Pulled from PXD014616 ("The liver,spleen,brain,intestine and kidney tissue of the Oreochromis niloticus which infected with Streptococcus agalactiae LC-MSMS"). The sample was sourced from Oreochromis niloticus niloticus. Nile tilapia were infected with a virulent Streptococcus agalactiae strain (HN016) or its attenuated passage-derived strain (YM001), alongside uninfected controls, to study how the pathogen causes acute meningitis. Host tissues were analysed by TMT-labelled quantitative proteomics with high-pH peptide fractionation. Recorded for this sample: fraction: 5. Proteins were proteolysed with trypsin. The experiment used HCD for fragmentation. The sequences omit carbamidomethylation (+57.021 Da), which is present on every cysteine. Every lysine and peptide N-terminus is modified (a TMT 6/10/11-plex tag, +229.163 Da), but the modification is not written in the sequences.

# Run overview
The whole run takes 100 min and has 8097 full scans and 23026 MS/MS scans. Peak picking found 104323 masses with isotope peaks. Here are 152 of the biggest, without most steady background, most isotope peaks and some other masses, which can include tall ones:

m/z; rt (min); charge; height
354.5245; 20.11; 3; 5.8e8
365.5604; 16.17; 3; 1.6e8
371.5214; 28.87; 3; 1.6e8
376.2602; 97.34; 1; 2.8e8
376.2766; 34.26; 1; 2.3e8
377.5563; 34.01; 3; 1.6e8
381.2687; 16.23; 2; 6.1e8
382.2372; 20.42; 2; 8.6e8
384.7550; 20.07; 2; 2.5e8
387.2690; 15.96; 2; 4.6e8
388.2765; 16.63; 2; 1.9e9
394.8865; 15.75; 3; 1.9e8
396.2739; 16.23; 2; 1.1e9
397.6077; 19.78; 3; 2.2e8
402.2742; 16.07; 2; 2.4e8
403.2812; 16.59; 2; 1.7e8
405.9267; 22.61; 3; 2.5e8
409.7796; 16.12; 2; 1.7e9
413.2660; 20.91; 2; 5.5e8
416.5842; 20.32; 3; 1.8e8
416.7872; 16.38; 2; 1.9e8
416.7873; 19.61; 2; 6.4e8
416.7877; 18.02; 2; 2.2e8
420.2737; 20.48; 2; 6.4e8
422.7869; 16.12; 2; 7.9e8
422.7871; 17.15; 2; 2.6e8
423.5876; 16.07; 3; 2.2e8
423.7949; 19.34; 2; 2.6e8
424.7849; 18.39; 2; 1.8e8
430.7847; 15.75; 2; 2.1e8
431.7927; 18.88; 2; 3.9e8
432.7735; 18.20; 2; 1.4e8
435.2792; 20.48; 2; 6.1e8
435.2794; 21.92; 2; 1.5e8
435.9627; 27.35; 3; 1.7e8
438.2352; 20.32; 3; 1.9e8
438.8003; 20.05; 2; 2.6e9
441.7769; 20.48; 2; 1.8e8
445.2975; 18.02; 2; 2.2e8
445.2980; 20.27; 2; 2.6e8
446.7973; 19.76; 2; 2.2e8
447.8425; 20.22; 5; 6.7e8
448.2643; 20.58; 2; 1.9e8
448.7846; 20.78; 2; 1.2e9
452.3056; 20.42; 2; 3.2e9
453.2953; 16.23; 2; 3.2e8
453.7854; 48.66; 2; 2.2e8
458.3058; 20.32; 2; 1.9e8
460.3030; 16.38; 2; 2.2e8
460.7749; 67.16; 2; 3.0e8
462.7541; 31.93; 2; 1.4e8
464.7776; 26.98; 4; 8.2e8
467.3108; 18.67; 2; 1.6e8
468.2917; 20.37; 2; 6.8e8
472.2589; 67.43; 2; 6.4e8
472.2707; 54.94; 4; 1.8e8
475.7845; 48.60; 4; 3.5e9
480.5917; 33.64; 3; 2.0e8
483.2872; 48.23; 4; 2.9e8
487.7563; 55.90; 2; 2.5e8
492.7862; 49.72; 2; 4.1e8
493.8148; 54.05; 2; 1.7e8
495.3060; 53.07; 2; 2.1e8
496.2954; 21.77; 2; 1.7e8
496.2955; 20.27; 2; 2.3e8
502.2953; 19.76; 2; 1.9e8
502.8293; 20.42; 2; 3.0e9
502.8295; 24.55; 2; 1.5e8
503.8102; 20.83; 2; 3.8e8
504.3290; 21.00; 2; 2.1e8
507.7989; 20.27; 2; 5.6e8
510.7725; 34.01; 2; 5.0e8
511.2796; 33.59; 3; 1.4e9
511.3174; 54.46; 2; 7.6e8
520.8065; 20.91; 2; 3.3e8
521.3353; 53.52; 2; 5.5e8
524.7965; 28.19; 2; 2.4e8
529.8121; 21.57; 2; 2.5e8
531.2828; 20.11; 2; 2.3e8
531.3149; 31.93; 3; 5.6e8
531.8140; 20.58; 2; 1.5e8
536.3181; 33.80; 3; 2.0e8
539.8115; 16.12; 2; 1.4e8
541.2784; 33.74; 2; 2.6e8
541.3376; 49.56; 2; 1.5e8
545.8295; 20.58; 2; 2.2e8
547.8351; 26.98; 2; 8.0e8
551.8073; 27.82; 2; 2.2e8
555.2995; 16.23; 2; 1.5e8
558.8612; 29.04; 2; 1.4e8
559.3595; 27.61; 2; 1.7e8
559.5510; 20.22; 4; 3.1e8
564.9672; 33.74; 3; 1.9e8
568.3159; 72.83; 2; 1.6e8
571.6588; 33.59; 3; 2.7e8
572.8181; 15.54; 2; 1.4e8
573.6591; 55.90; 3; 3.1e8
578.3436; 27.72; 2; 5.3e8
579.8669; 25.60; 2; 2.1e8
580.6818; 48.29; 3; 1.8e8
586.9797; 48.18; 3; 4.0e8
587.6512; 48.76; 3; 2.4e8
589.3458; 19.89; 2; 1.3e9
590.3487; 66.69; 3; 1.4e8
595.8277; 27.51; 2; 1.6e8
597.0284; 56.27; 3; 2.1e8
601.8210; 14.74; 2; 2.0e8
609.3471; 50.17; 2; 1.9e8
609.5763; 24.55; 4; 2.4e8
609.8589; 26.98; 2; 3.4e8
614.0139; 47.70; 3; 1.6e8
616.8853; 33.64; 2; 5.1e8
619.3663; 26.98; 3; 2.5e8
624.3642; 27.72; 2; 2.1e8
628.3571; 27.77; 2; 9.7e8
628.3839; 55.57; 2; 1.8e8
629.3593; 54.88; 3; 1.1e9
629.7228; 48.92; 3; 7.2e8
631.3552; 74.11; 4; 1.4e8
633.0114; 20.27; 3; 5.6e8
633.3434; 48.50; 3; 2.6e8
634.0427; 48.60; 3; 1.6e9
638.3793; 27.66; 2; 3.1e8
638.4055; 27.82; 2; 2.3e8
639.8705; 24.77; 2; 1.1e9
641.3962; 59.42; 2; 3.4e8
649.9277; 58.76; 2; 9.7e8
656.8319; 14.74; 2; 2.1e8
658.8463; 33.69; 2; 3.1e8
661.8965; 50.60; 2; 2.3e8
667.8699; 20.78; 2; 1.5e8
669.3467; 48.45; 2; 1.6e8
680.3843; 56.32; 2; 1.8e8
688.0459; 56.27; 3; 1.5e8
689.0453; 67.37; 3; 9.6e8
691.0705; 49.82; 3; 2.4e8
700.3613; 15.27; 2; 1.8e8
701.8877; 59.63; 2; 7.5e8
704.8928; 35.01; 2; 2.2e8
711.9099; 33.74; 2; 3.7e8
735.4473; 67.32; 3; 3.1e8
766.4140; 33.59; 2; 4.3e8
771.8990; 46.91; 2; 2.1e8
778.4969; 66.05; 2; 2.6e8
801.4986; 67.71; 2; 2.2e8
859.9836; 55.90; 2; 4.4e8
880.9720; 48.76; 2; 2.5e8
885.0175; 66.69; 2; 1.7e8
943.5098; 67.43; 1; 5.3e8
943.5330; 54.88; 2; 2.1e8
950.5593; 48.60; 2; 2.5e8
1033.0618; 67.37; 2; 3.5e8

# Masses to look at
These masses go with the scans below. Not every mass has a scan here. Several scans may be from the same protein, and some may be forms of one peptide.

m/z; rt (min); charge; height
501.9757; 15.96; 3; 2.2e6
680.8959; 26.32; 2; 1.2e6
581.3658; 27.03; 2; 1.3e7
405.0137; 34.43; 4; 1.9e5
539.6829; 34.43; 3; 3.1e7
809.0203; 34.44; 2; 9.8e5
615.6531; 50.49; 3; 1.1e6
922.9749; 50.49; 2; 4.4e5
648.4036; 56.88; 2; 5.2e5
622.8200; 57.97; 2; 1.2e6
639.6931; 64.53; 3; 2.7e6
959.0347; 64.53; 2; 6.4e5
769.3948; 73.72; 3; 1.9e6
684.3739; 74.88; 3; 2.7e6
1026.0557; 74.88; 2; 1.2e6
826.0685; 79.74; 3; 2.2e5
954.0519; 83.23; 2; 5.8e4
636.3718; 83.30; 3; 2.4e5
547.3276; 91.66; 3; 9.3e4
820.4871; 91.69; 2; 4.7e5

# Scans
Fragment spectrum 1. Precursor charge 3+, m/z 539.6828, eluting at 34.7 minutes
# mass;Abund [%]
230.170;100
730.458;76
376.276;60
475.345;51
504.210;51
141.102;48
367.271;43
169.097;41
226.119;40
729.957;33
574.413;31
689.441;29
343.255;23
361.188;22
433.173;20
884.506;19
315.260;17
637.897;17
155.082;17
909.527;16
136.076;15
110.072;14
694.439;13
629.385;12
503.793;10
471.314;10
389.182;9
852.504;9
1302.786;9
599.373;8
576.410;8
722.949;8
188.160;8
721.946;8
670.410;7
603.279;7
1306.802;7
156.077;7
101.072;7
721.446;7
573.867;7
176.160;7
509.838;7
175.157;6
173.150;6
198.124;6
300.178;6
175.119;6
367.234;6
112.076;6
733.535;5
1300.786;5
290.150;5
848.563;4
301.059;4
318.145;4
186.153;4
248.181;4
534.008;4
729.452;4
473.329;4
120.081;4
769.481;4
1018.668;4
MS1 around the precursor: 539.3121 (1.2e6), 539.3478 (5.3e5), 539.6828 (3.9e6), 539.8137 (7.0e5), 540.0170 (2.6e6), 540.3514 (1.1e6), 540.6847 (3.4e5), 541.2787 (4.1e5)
Suggested sequence: IQQAVDKK 99%
From: Beta-enolase (ENO3, A0A669C1U1)
Fragment assignments:
y1 +K	376.276
y2 +K	733.535
y2 2+	367.271
y3 +D	848.563
y5 +AV	1018.668
y5 2+	509.838
y6 2+ +Q	573.867
y7 2+ +Q	637.897
b1 +I	343.255
b2 +Q	471.314
b3 +Q	599.373
b4 +A	670.410
b5 +V	769.481
b6 +D	884.506
y7-NH3 2+	629.385
a1	315.260
precursor-NH3 3+	534.008
imm Q	101.072
intact tag	230.170

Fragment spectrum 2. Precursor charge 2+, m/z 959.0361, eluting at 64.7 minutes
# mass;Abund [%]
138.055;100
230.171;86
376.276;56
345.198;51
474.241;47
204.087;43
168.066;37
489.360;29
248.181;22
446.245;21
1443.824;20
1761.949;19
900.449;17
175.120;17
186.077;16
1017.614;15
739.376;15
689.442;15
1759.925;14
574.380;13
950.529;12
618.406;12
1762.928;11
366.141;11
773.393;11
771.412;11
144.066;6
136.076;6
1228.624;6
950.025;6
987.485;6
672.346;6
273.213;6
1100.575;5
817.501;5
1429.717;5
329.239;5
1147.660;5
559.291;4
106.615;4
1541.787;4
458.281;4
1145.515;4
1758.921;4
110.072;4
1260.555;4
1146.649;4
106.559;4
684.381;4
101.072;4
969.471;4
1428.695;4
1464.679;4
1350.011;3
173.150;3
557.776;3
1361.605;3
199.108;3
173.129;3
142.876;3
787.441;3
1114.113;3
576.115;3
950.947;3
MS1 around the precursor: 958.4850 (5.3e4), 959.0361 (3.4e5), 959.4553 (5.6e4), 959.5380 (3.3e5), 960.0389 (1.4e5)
Suggested sequence: DEPTVESLQAEIK 99%
From: Osteoclast-stimulating factor 1 (sh3d21, A0A669F5W7)
Fragment assignments:
y1 +K	376.276
y2 +I	489.360
y3 +E	618.406
y4 +A	689.442
y5 +Q	817.501
y7 +SL	1017.614
y8 +E	1146.649
y11 +PTV	1443.824
b1 +D	345.198
b2 +E	474.241
b4 +PT	672.346
b5 +V	771.412
b6 +E	900.449
b7 +S	987.485
b8 +L	1100.575
b9 +Q	1228.624
b11 +AE	1428.695
b12 +I	1541.787
b7-H2O	969.471
a2	446.245
precursor-H2O 2+	950.025
precursor-NH3 2+	950.529
internal-PT	199.108
imm Q	101.072
intact tag	230.171
y8 13C	1147.660

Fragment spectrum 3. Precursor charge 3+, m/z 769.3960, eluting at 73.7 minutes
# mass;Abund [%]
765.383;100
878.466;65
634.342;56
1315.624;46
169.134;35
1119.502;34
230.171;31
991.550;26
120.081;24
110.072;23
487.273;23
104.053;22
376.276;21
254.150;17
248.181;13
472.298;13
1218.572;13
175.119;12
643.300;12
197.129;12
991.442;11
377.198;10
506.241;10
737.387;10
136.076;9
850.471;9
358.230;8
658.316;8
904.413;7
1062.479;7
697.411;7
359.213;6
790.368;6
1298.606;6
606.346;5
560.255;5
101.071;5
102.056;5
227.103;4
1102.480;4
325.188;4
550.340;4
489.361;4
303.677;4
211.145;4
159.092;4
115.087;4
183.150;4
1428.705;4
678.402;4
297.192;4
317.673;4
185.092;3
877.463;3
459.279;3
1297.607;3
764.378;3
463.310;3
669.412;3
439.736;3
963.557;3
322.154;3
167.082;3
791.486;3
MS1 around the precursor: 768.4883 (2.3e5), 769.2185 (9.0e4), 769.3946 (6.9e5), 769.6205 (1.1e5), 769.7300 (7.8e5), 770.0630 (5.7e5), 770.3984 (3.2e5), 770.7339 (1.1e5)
Suggested sequence: QEFMILPVGASNFHEAMR 99%
From: Beta-enolase (ENO3, A0A669C1U1)
Fragment assignments:
y1 +R	175.119
y3 +AM	377.198
y4 +E	506.241
y5 +H	643.300
y5 2+	322.154
y6 +F	790.368
y7 +N	904.413
y8 +S	991.442
y9 +A	1062.479
y10 +G	1119.502
y10 2+	560.255
y11 +V	1218.572
y12 +P	1315.624
y12 2+	658.316
y13 +L	1428.705
b1 +Q	358.230
b2 +E	487.273
b3 +F	634.342
b4 +M	765.383
b5 +I	878.466
b6 +L	991.550
y10-NH3	1102.480
y12-H2O	1297.607
y12-NH3	1298.606
a2	459.279
a3	606.346
a4	737.387
a5	850.471
a6	963.557
internal-PV-CO	169.134
internal-LP-CO	183.150
internal-PV	197.129
internal-LP	211.145
internal-PVG	254.150
internal-PVGA	325.188
imm Q	101.071
imm E	102.056
imm M	104.053
imm H	110.072
imm F	120.081
intact tag	230.171

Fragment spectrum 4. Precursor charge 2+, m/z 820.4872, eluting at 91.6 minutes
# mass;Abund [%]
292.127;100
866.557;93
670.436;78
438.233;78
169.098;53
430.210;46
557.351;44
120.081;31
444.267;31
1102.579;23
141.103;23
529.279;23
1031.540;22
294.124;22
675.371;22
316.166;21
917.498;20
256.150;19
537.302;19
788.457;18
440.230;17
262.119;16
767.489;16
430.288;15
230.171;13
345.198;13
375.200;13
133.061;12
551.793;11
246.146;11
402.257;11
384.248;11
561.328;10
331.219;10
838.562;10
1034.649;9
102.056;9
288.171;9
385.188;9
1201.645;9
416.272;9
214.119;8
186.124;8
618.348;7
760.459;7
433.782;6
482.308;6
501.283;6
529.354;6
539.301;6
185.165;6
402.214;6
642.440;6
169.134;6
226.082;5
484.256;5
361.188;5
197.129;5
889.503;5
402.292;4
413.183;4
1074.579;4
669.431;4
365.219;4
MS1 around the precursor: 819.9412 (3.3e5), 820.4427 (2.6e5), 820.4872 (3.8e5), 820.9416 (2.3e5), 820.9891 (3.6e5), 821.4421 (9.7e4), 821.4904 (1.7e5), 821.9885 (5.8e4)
Suggested sequence: DVILPVPAFNVIN 99%
From: Beta-enolase (ENO3, A0A669C1U1)
Fragment assignments:
y1 +N	133.061
y2 +I	246.146
b1 +D	345.198
b2 +V	444.267
b3 +I	557.351
b4 +L	670.436
b5 +P	767.489
b6 +V	866.557
b8 +PA	1034.649
a2	416.272
a3	529.354
a4	642.440
a6	838.562
internal-PAF	316.166
internal-FNV	361.188
internal-PVPA	365.219
internal-PAFN	430.210
internal-PAFNV	529.279
imm F	120.081
intact tag	230.171

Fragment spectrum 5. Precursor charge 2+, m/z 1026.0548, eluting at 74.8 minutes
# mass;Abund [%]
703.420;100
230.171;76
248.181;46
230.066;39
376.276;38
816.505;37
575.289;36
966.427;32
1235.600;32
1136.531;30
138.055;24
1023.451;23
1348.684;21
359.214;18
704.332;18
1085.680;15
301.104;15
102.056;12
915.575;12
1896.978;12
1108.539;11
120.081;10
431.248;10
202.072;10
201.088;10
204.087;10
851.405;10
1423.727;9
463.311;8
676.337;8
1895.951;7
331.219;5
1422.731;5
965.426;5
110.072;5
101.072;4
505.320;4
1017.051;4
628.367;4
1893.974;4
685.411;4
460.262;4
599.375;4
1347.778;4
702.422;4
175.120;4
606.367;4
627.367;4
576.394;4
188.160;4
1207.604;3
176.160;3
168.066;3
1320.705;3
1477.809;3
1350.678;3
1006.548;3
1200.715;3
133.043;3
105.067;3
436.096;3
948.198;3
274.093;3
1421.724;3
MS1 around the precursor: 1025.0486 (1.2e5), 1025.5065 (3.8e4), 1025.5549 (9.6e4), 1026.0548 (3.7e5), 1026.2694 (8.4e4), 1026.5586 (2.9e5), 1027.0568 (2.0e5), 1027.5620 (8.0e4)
Suggested sequence: ETDEFDGLVLPTEK 99%
From: Osteoclast-stimulating factor 1 (sh3d21, A0A669F5W7)
Fragment assignments:
y1 +K	376.276
y2 +E	505.320
y3 +T	606.367
y4 +P	703.420
y5 +L	816.505
y6 +V	915.575
y8 +GL	1085.680
y9 +D	1200.715
y10 +F	1347.778
b1 +E	359.214
b2 +T	460.262
b3 +D	575.289
b4 +E	704.332
b5 +F	851.405
b6 +D	966.427
b7 +G	1023.451
b8 +L	1136.531
b9 +V	1235.600
b10 +L	1348.684
y4-H2O	685.411
a1	331.219
a4	676.337
a8	1108.539
a9	1207.604
precursor-H2O 2+	1017.051
imm E	102.056
imm F	120.081
intact tag	230.171

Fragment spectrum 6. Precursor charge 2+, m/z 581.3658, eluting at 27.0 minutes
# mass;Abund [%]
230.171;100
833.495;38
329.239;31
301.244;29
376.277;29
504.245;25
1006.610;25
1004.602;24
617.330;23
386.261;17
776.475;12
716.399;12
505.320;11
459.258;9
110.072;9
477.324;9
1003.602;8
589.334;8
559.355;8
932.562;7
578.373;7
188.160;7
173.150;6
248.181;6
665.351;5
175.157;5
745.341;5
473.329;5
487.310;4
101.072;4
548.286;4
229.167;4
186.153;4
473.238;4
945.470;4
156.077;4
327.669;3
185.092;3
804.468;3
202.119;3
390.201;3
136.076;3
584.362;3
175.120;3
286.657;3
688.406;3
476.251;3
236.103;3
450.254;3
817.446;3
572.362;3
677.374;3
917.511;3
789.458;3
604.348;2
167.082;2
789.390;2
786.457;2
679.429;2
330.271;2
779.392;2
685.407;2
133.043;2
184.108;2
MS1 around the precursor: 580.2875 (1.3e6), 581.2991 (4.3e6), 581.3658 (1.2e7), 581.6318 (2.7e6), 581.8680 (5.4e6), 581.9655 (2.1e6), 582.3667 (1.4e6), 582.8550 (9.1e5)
Suggested sequence: VGPTTTK 99%
From: Osteoclast-stimulating factor 1 (sh3d21, A0A669F5W7)
Fragment assignments:
y1 +K	376.277
y2 +T	477.324
y3 +T	578.373
y5 +PT	776.475
y6 +G	833.495
b1 +V	329.239
b2 +G	386.261
b4 +PT	584.362
b5 +T	685.407
b6 +T	786.457
a1	301.244
precursor-H2O 2+	572.362
intact tag	230.171

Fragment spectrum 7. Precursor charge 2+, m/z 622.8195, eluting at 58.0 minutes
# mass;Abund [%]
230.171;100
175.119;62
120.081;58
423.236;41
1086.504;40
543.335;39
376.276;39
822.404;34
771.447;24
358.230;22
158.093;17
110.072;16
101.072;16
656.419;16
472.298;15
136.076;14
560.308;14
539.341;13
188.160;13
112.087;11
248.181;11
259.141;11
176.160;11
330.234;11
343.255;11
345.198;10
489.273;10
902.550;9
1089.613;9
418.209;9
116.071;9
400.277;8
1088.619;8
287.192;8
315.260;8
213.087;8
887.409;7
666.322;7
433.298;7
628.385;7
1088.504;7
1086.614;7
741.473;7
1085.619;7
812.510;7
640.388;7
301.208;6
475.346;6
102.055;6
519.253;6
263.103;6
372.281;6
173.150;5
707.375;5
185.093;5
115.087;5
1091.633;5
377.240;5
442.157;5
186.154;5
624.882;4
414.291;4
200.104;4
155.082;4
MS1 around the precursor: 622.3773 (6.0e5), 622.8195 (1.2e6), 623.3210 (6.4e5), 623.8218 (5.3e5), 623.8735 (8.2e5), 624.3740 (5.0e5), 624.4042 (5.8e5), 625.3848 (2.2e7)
Suggested sequence: QMAFDFTR 98%
From: Clathrin coat assembly protein AP180 (snap91b, A0A669C7M5)
Fragment assignments:
y1 +R	175.119
y3 +FT	423.236
y7	887.409
b1 +Q	358.230
b2 +M	489.273
b3 +A	560.308
b4 +F	707.375
b5 +D	822.404
y1-NH3	158.093
y2-NH3	259.141
a1	330.234
imm Q	101.072
imm R-NH3	112.087
imm F	120.081
intact tag	230.171

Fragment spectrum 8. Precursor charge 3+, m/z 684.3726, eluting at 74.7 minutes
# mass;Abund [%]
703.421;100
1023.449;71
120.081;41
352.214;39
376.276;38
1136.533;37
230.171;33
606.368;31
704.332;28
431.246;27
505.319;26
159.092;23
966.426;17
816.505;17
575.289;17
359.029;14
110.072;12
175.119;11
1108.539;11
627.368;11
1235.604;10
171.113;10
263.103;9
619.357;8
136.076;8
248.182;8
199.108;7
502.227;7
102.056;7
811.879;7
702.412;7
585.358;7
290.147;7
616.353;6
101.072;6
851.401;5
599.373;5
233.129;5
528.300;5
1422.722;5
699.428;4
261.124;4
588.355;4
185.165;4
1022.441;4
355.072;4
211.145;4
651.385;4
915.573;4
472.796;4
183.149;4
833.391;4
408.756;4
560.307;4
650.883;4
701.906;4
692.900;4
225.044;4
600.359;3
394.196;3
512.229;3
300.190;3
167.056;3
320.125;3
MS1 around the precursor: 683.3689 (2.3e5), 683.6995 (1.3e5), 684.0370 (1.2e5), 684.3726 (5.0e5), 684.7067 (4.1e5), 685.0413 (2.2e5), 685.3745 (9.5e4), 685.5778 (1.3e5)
Same neutral mass as scan 5, in a different charge state and at about the same time. Shared peaks include that scan's b8, b9, y1, y2, y3, y4, y5 and y6.
Suggested sequence: ETDEFDGLVLPTEK 99%
From: Osteoclast-stimulating factor 1 (sh3d21, A0A669F5W7)
Fragment assignments:
y1 +K	376.276
y2 +E	505.319
y3 +T	606.368
y4 +P	703.421
y4 2+	352.214
y5 +L	816.505
y5 2+	408.756
y6 +V	915.573
b3 +ETD	575.289
b4 +E	704.332
b5 +F	851.401
b6 +D	966.426
b7 +G	1023.449
b8 +L	1136.533
b9 +V	1235.604
y3-H2O	588.355
b5-H2O	833.391
a8	1108.539
internal-GL	171.113
internal-LP-CO	183.149
internal-PT	199.108
internal-LP	211.145
internal-FD	263.103
internal-FDG	320.125
imm E	102.056
imm F	120.081
intact tag	230.171

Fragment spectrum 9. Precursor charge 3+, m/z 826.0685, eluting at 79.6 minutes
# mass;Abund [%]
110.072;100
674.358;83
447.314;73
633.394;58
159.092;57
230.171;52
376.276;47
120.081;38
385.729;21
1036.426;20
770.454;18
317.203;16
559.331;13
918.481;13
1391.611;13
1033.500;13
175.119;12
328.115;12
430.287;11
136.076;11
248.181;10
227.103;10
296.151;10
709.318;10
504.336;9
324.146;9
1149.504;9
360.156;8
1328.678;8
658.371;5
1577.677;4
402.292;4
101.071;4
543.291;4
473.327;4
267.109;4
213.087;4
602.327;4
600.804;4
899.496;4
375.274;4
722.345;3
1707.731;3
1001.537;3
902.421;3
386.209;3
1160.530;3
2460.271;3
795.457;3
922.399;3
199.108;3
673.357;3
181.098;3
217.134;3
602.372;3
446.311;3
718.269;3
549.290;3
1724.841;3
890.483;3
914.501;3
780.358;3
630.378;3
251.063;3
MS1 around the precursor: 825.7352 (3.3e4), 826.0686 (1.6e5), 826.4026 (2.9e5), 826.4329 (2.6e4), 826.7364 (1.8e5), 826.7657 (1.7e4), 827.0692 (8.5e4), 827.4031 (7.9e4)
Suggested sequence: SIEDPFDQDDWEHWAK 99%
From: Beta-enolase (ENO3, A0A669C1U1)
Fragment assignments:
y1 +K	376.276
y2 +A	447.314
y3 +W	633.394
y4 +H	770.454
y4 2+	385.729
y5 +E	899.496
y6 2+ +W	543.291
y7 2+ +D	600.804
y9 2+ +QD	722.345
b1 +S	317.203
b2 +I	430.287
b3 +E	559.331
b4 +D	674.358
b6 +PF	918.481
b7 +D	1033.500
b10 +QDD	1391.611
b13 2+ +WEH	922.399
a2	402.292
a6	890.483
internal-DP	213.087
internal-EH	267.109
internal-HW-CO	296.151
internal-HW	324.146
internal-DPF	360.156
internal-PFDQDD	718.269
imm Q	101.071
imm H	110.072
imm F	120.081
imm W	159.092
intact tag	230.171

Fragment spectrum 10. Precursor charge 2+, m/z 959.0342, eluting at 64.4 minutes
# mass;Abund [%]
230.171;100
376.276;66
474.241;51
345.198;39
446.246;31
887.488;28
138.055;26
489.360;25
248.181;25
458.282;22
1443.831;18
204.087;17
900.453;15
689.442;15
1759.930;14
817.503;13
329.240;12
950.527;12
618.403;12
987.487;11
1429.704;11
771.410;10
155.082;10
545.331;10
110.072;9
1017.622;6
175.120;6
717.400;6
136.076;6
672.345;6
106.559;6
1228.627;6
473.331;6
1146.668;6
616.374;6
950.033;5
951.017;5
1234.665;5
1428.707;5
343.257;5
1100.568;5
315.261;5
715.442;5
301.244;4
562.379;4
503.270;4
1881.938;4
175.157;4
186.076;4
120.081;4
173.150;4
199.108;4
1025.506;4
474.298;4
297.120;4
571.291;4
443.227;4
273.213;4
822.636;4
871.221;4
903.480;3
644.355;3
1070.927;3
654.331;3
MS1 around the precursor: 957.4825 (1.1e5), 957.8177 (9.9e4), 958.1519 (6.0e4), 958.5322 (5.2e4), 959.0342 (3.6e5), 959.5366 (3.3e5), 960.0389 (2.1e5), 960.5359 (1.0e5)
Same precursor as scan 2 and at about the same time. Recurring here: scan 2's y1, y2, y3, y4, y5, y7, y8 and y11.
Suggested sequence: DEPTVESLQAEIK 99%
From: Osteoclast-stimulating factor 1 (sh3d21, A0A669F5W7)
Fragment assignments:
y1 +K	376.276
y2 +I	489.360
y3 +E	618.403
y4 +A	689.442
y5 +Q	817.503
y7 +SL	1017.622
y8 +E	1146.668
y11 +PTV	1443.831
b1 +D	345.198
b2 +E	474.241
b3 +P	571.291
b4 +T	672.345
b5 +V	771.410
b6 +E	900.453
b7 +S	987.487
b8 +L	1100.568
b9 +Q	1228.627
b11 +AE	1428.707
b4-H2O	654.331
a2	446.246
precursor-H2O 2+	950.033
precursor-NH3 2+	950.527
internal-PT	199.108
intact tag	230.171

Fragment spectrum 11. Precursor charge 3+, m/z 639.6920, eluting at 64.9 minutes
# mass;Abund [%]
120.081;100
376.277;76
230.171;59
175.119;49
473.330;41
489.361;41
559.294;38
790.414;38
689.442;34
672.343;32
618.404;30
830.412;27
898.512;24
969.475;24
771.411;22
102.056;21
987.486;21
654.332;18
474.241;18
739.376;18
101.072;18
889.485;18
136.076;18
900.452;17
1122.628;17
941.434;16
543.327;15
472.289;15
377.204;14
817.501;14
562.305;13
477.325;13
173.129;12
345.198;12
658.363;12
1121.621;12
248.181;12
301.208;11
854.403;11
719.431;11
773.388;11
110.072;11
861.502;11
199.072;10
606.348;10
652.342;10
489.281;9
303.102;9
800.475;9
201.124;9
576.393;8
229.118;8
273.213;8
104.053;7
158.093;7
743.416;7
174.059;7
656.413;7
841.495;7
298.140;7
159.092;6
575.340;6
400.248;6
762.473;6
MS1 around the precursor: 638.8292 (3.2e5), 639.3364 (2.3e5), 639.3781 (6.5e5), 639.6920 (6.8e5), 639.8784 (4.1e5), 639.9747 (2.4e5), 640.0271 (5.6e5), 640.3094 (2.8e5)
The same neutral mass as scan 10, at another charge and at about the same time. Recurring here: that scan's b5, b6, b7, y1, y2, y3, y4 and y5.
Suggested sequence: DEPTVESLQAEIK 99%
From: Osteoclast-stimulating factor 1 (sh3d21, A0A669F5W7)
Fragment assignments:
y1 +K	376.277
y2 +I	489.361
y3 +E	618.404
y4 +A	689.442
y5 +Q	817.501
b1 +D	345.198
b2 +E	474.241
b4 +PT	672.343
b5 +V	771.411
b6 +E	900.452
b7 +S	987.486
y5-NH3	800.475
y5-H2O 2+	400.248
b4-H2O	654.332
b7-H2O	969.475
a5	743.416
imm Q	101.072
imm E	102.056
intact tag	230.171

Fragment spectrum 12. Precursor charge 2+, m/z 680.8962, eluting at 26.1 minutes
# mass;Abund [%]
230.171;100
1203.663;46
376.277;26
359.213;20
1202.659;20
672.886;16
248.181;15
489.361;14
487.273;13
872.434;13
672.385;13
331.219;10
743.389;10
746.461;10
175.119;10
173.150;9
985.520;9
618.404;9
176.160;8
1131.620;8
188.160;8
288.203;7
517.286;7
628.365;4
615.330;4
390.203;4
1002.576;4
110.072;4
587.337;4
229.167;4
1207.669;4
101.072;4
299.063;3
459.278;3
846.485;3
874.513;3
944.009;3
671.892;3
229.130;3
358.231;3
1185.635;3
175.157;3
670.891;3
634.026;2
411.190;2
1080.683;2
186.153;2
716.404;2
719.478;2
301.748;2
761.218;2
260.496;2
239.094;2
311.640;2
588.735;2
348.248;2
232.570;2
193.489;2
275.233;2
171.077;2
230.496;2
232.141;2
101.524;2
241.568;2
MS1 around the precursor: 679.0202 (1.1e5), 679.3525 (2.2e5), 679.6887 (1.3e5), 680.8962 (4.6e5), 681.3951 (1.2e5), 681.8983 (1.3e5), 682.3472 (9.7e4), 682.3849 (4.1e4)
Suggested sequence: EQQQELK 99%
From: Solute carrier family 40 member (SLC40A1, A0A669EU88)
Fragment assignments:
y1 +K	376.277
y2 +L	489.361
y3 +E	618.404
y4 +Q	746.461
y5 +Q	874.513
y6 +Q	1002.576
b1 +E	359.213
b2 +Q	487.273
b3 +Q	615.330
b4 +Q	743.389
b5 +E	872.434
b6 +L	985.520
a1	331.219
a2	459.278
a3	587.337
precursor-H2O 2+	671.892
precursor-NH3 2+	672.385
imm Q	101.072
intact tag	230.171
precursor-NH3 2+ 13C	672.886

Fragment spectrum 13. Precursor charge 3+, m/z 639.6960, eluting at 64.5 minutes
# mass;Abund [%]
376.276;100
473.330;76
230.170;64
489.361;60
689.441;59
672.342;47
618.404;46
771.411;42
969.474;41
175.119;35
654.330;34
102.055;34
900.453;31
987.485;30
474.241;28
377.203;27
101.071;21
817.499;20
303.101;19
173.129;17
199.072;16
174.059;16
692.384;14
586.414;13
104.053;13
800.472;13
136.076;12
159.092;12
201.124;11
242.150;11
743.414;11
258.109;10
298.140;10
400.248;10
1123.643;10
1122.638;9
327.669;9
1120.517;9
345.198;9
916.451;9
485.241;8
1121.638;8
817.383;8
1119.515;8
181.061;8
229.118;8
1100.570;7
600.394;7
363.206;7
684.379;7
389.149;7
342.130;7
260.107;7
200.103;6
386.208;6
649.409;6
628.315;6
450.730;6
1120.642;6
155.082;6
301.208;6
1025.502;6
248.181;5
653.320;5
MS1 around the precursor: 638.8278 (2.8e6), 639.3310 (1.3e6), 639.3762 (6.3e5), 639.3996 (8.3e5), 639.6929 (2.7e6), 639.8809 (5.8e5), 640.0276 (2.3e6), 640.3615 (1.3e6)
The same neutral mass as scan 2, at another charge and at about the same time. The peaks in common include that scan's b6, b7, b8, y1, y2, y3, y4 and y5.
Suggested sequence: DEPTVESLQAEIK 90%
From: Osteoclast-stimulating factor 1 (sh3d21, A0A669F5W7)
Fragment assignments:
y1 +K	376.276
y2 +I	489.361
y3 +E	618.404
y4 +A	689.441
y5 +Q	817.499
b1 +D	345.198
b2 +E	474.241
b4 +PT	672.342
b5 +V	771.411
b6 +E	900.453
b7 +S	987.485
b8 +L	1100.570
y3-H2O	600.394
y5-NH3	800.472
y5-H2O 2+	400.248
b4-H2O	654.330
b7-H2O	969.474
a5	743.414
internal-TV-CO	173.129
internal-QA	200.103
internal-TV	201.124
internal-VE	229.118
internal-LQ	242.150
imm Q	101.071
imm E	102.055
intact tag	230.170

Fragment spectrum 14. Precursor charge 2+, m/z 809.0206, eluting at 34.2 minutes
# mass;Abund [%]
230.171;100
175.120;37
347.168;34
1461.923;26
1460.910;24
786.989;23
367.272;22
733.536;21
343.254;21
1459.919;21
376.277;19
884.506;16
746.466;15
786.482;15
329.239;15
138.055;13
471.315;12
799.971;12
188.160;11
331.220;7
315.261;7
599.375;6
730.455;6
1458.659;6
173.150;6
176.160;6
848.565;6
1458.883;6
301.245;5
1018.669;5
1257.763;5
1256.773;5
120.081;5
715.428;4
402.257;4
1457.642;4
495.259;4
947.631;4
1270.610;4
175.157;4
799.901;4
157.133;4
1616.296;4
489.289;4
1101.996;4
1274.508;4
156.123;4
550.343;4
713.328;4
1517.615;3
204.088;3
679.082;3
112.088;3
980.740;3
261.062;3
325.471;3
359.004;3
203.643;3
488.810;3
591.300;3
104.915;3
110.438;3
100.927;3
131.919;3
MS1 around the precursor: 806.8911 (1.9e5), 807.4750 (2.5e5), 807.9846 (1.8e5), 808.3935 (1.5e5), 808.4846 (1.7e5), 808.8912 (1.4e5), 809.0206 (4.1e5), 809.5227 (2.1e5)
The same neutral mass as scan 1, at another charge. Shared peaks include that scan's b1, b2, b3, b6, y1, y2, y3 and y5.
Suggested sequence: IQQAVDKK 99%
From: Beta-enolase (ENO3, A0A669C1U1)
Fragment assignments:
y1 +K	376.277
y2 +K	733.536
y3 +D	848.565
y4 +V	947.631
y5 +A	1018.669
b1 +I	343.254
b2 +Q	471.315
b3 +Q	599.375
b6 +AVD	884.506
y7-H2O	1256.773
y7-NH3	1257.763
a1	315.261
intact tag	230.171

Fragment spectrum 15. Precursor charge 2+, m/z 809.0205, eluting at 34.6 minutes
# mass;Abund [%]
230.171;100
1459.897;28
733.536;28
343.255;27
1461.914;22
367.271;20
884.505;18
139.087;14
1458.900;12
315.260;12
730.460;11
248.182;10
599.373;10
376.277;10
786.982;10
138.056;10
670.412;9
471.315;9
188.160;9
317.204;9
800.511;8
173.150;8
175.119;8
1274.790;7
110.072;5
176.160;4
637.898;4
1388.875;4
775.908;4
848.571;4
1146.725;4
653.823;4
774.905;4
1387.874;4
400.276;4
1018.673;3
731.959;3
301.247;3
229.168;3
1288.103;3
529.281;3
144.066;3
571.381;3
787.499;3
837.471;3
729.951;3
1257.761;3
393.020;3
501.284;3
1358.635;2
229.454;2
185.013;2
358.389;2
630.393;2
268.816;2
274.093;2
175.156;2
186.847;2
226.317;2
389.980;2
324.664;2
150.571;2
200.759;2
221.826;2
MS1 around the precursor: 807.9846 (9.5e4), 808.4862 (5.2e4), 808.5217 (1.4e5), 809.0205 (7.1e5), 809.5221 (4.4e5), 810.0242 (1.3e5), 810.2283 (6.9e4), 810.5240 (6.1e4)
Same neutral mass as scan 1, at another charge and at about the same time. Recurring here: that scan's b3, b4, b6, y1, y2, y3, y5 and y7 2+.
Suggested sequence: IQQAVDKK 99%
From: Beta-enolase (ENO3, A0A669C1U1)
Fragment assignments:
y1 +K	376.277
y2 +K	733.536
y3 +D	848.571
y5 +AV	1018.673
y6 +Q	1146.725
y7 +Q	1274.790
y7 2+	637.898
b1 +I	343.255
b2 +Q	471.315
b3 +Q	599.373
b4 +A	670.412
b6 +VD	884.505
y7-NH3	1257.761
a1	315.260
a3	571.381
precursor-NH3 2+	800.511
intact tag	230.171

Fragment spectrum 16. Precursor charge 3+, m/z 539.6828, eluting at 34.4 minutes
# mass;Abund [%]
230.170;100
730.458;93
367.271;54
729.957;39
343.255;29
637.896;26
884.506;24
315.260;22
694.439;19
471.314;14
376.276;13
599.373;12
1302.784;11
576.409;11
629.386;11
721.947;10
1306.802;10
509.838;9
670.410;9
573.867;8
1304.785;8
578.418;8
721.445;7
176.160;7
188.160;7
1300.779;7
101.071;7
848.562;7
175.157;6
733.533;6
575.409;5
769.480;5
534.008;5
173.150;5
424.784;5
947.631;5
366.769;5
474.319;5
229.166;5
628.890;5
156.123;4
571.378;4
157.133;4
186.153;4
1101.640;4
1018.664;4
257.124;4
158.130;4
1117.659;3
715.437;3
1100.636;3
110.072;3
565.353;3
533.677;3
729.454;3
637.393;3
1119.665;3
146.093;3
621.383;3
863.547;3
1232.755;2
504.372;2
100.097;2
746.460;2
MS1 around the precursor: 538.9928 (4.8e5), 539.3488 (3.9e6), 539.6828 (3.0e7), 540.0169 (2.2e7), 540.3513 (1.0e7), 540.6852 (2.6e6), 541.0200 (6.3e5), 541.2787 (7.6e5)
The same precursor as scan 1 and at about the same time. Recurring here: scan 1's y1, y2, y2 2+, y3, y5, y5 2+, y6 2+ and y7 2+.
Suggested sequence: IQQAVDKK 99%
From: Beta-enolase (ENO3, A0A669C1U1)
Fragment assignments:
y1 +K	376.276
y2 +K	733.533
y2 2+	367.271
y3 +D	848.562
y3 2+	424.784
y4 +V	947.631
y4 2+	474.319
y5 +A	1018.664
y5 2+	509.838
y6 2+ +Q	573.867
y7 2+ +Q	637.896
b1 +I	343.255
b2 +Q	471.314
b3 +Q	599.373
b4 +A	670.410
b5 +V	769.480
b6 +D	884.506
b7 2+ +K	621.383
y6-NH3 2+	565.353
y7-H2O 2+	628.890
y7-NH3 2+	629.386
a1	315.260
a3	571.378
precursor-H2O 3+	533.677
precursor-NH3 3+	534.008
internal-QQ	257.124
imm Q	101.071
intact tag	230.170

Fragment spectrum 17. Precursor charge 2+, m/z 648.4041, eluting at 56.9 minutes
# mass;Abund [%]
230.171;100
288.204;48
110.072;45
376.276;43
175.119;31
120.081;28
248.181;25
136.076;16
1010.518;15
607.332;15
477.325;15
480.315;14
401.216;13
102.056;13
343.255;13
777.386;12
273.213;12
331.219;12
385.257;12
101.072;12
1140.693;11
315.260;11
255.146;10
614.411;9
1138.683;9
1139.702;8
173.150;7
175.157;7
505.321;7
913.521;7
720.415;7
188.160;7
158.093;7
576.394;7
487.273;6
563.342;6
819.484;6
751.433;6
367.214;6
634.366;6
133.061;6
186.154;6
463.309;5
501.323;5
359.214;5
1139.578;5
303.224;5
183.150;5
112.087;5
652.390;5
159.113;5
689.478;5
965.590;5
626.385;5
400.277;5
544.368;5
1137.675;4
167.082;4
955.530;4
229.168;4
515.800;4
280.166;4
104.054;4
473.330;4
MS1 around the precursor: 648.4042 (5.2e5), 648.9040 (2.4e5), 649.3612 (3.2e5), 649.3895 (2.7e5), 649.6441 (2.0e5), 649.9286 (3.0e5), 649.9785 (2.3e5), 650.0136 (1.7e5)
Suggested sequence: TFELVTK 99%
From: C2 calcium dependent domain containing 2 (C2CD2, A0A669EGM0)
Fragment assignments:
y1 +K	376.276
y2 +T	477.325
y3 +V	576.394
y4 +L	689.478
y6 +FE	965.590
b1 +T	331.219
b3 +FE	607.332
b4 +L	720.415
b5 +V	819.484
a1	303.224
imm E	102.056
imm F	120.081
intact tag	230.171

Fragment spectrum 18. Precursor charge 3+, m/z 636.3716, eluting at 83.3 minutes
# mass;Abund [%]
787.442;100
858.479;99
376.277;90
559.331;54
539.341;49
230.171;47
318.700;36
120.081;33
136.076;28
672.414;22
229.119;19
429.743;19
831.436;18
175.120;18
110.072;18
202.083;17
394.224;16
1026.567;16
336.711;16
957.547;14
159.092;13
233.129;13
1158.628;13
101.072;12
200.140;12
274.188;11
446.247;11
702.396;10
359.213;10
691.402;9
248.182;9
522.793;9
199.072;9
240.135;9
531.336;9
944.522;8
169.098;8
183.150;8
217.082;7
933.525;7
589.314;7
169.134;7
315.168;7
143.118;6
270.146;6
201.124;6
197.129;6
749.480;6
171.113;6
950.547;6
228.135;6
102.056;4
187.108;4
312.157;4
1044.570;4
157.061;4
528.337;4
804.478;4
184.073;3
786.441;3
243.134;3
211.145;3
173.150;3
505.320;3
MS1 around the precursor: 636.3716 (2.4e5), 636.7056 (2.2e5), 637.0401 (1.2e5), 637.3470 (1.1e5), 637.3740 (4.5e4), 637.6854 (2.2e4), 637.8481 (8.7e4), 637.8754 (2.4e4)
Suggested sequence: ESLLDAVSNLPYK 99%
From: Collagen alpha-1(XII) chain (col12a1a, I3JMU3)
Fragment assignments:
y1 +K	376.277
y2 +Y	539.341
y3 2+ +P	318.700
y4 +L	749.480
y6 +SN	950.547
b1 +E	359.213
b2 +S	446.247
b3 +L	559.331
b4 +L	672.414
b5 +D	787.442
b6 +A	858.479
b7 +V	957.547
b9 +SN	1158.628
y6-NH3	933.525
b8-H2O	1026.567
a3	531.336
internal-AV-CO	143.118
internal-VS-H2O	169.098
internal-AV	171.113
internal-LP-CO	183.150
internal-SN-H2O	184.073
internal-VS	187.108
internal-NL-CO	200.140
internal-SL	201.124
internal-SN	202.083
internal-LP	211.145
internal-NL	228.135
internal-LD	229.119
internal-SNL	315.168
imm E	102.056
imm Y	136.076
intact tag	230.171

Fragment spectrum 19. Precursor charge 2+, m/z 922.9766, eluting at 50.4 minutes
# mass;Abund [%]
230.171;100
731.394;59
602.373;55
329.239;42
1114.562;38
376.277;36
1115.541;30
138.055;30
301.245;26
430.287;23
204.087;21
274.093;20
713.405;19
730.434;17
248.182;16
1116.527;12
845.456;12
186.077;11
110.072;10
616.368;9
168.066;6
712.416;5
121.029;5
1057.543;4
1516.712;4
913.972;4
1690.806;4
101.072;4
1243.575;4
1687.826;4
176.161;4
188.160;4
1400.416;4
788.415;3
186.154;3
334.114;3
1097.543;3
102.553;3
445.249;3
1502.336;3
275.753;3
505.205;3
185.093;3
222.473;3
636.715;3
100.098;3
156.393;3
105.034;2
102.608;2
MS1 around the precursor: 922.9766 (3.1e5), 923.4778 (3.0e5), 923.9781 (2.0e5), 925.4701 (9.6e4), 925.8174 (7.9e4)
Suggested sequence: VTWDGPDDQPEK 99%
From: Collagen alpha-1(XII) chain (col12a1a, I3JMU3)
Fragment assignments:
y1 +K	376.277
y3 +PE	602.373
y4 +Q	730.434
y5 +D	845.456
y7 +PD	1057.543
y8 +G	1114.562
y11 +TWD	1516.712
b1 +V	329.239
b2 +T	430.287
b3 +W	616.368
b4 +D	731.394
b5 +G	788.415
b9	1243.575
y4-H2O	712.416
y4-NH3	713.405
y8-NH3	1097.543
a1	301.245
precursor-H2O 2+	913.972
imm Q	101.072
intact tag	230.171

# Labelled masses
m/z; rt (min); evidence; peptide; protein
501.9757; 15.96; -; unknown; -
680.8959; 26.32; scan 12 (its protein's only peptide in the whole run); EQQQELK; SLC40A1 (rests on one peptide)
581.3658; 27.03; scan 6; VGPTTTK; sh3d21
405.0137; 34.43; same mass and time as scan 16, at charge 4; IQQAVDKK; ENO3
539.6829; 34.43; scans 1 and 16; IQQAVDKK; ENO3
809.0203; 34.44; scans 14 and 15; IQQAVDKK; ENO3
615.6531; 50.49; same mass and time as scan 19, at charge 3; VTWDGPDDQPEK; col12a1a
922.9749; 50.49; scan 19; VTWDGPDDQPEK; col12a1a
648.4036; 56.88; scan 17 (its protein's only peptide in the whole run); TFELVTK; C2CD2 (rests on one peptide)
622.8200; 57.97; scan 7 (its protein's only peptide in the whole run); QMAFDFTR; snap91b (rests on one peptide)
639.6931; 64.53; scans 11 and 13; DEPTVESLQAEIK; sh3d21
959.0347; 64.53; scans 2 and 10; DEPTVESLQAEIK; sh3d21
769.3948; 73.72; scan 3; QEFMILPVGASNFHEAMR; ENO3
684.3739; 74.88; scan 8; ETDEFDGLVLPTEK; sh3d21
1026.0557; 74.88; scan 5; ETDEFDGLVLPTEK; sh3d21
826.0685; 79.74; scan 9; SIEDPFDQDDWEHWAK; ENO3
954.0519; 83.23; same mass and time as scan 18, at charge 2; ESLLDAVSNLPYK; col12a1a
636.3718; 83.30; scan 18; ESLLDAVSNLPYK; col12a1a
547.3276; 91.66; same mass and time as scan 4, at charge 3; DVILPVPAFNVIN; ENO3
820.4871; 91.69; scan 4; DVILPVPAFNVIN; ENO3

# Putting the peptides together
- Scans 1, 3, 4, 9, 14, 15 and 16: 4 peptides of Beta-enolase (ENO3, A0A669C1U1). These scans cover residues 172-184, 196-213, 321-336 and 358-365 of its 464 residues.
- Scans 2, 5, 6, 8, 10, 11 and 13: 3 peptides of Osteoclast-stimulating factor 1 (sh3d21, A0A669F5W7). These scans cover residues 306-312, 370-383 and 473-485 of its 504 residues.
- Scans 18 and 19: 2 peptides of Collagen alpha-1(XII) chain (col12a1a, I3JMU3). These scans cover residues 1254-1266 and 1397-1408 of its 3051 residues.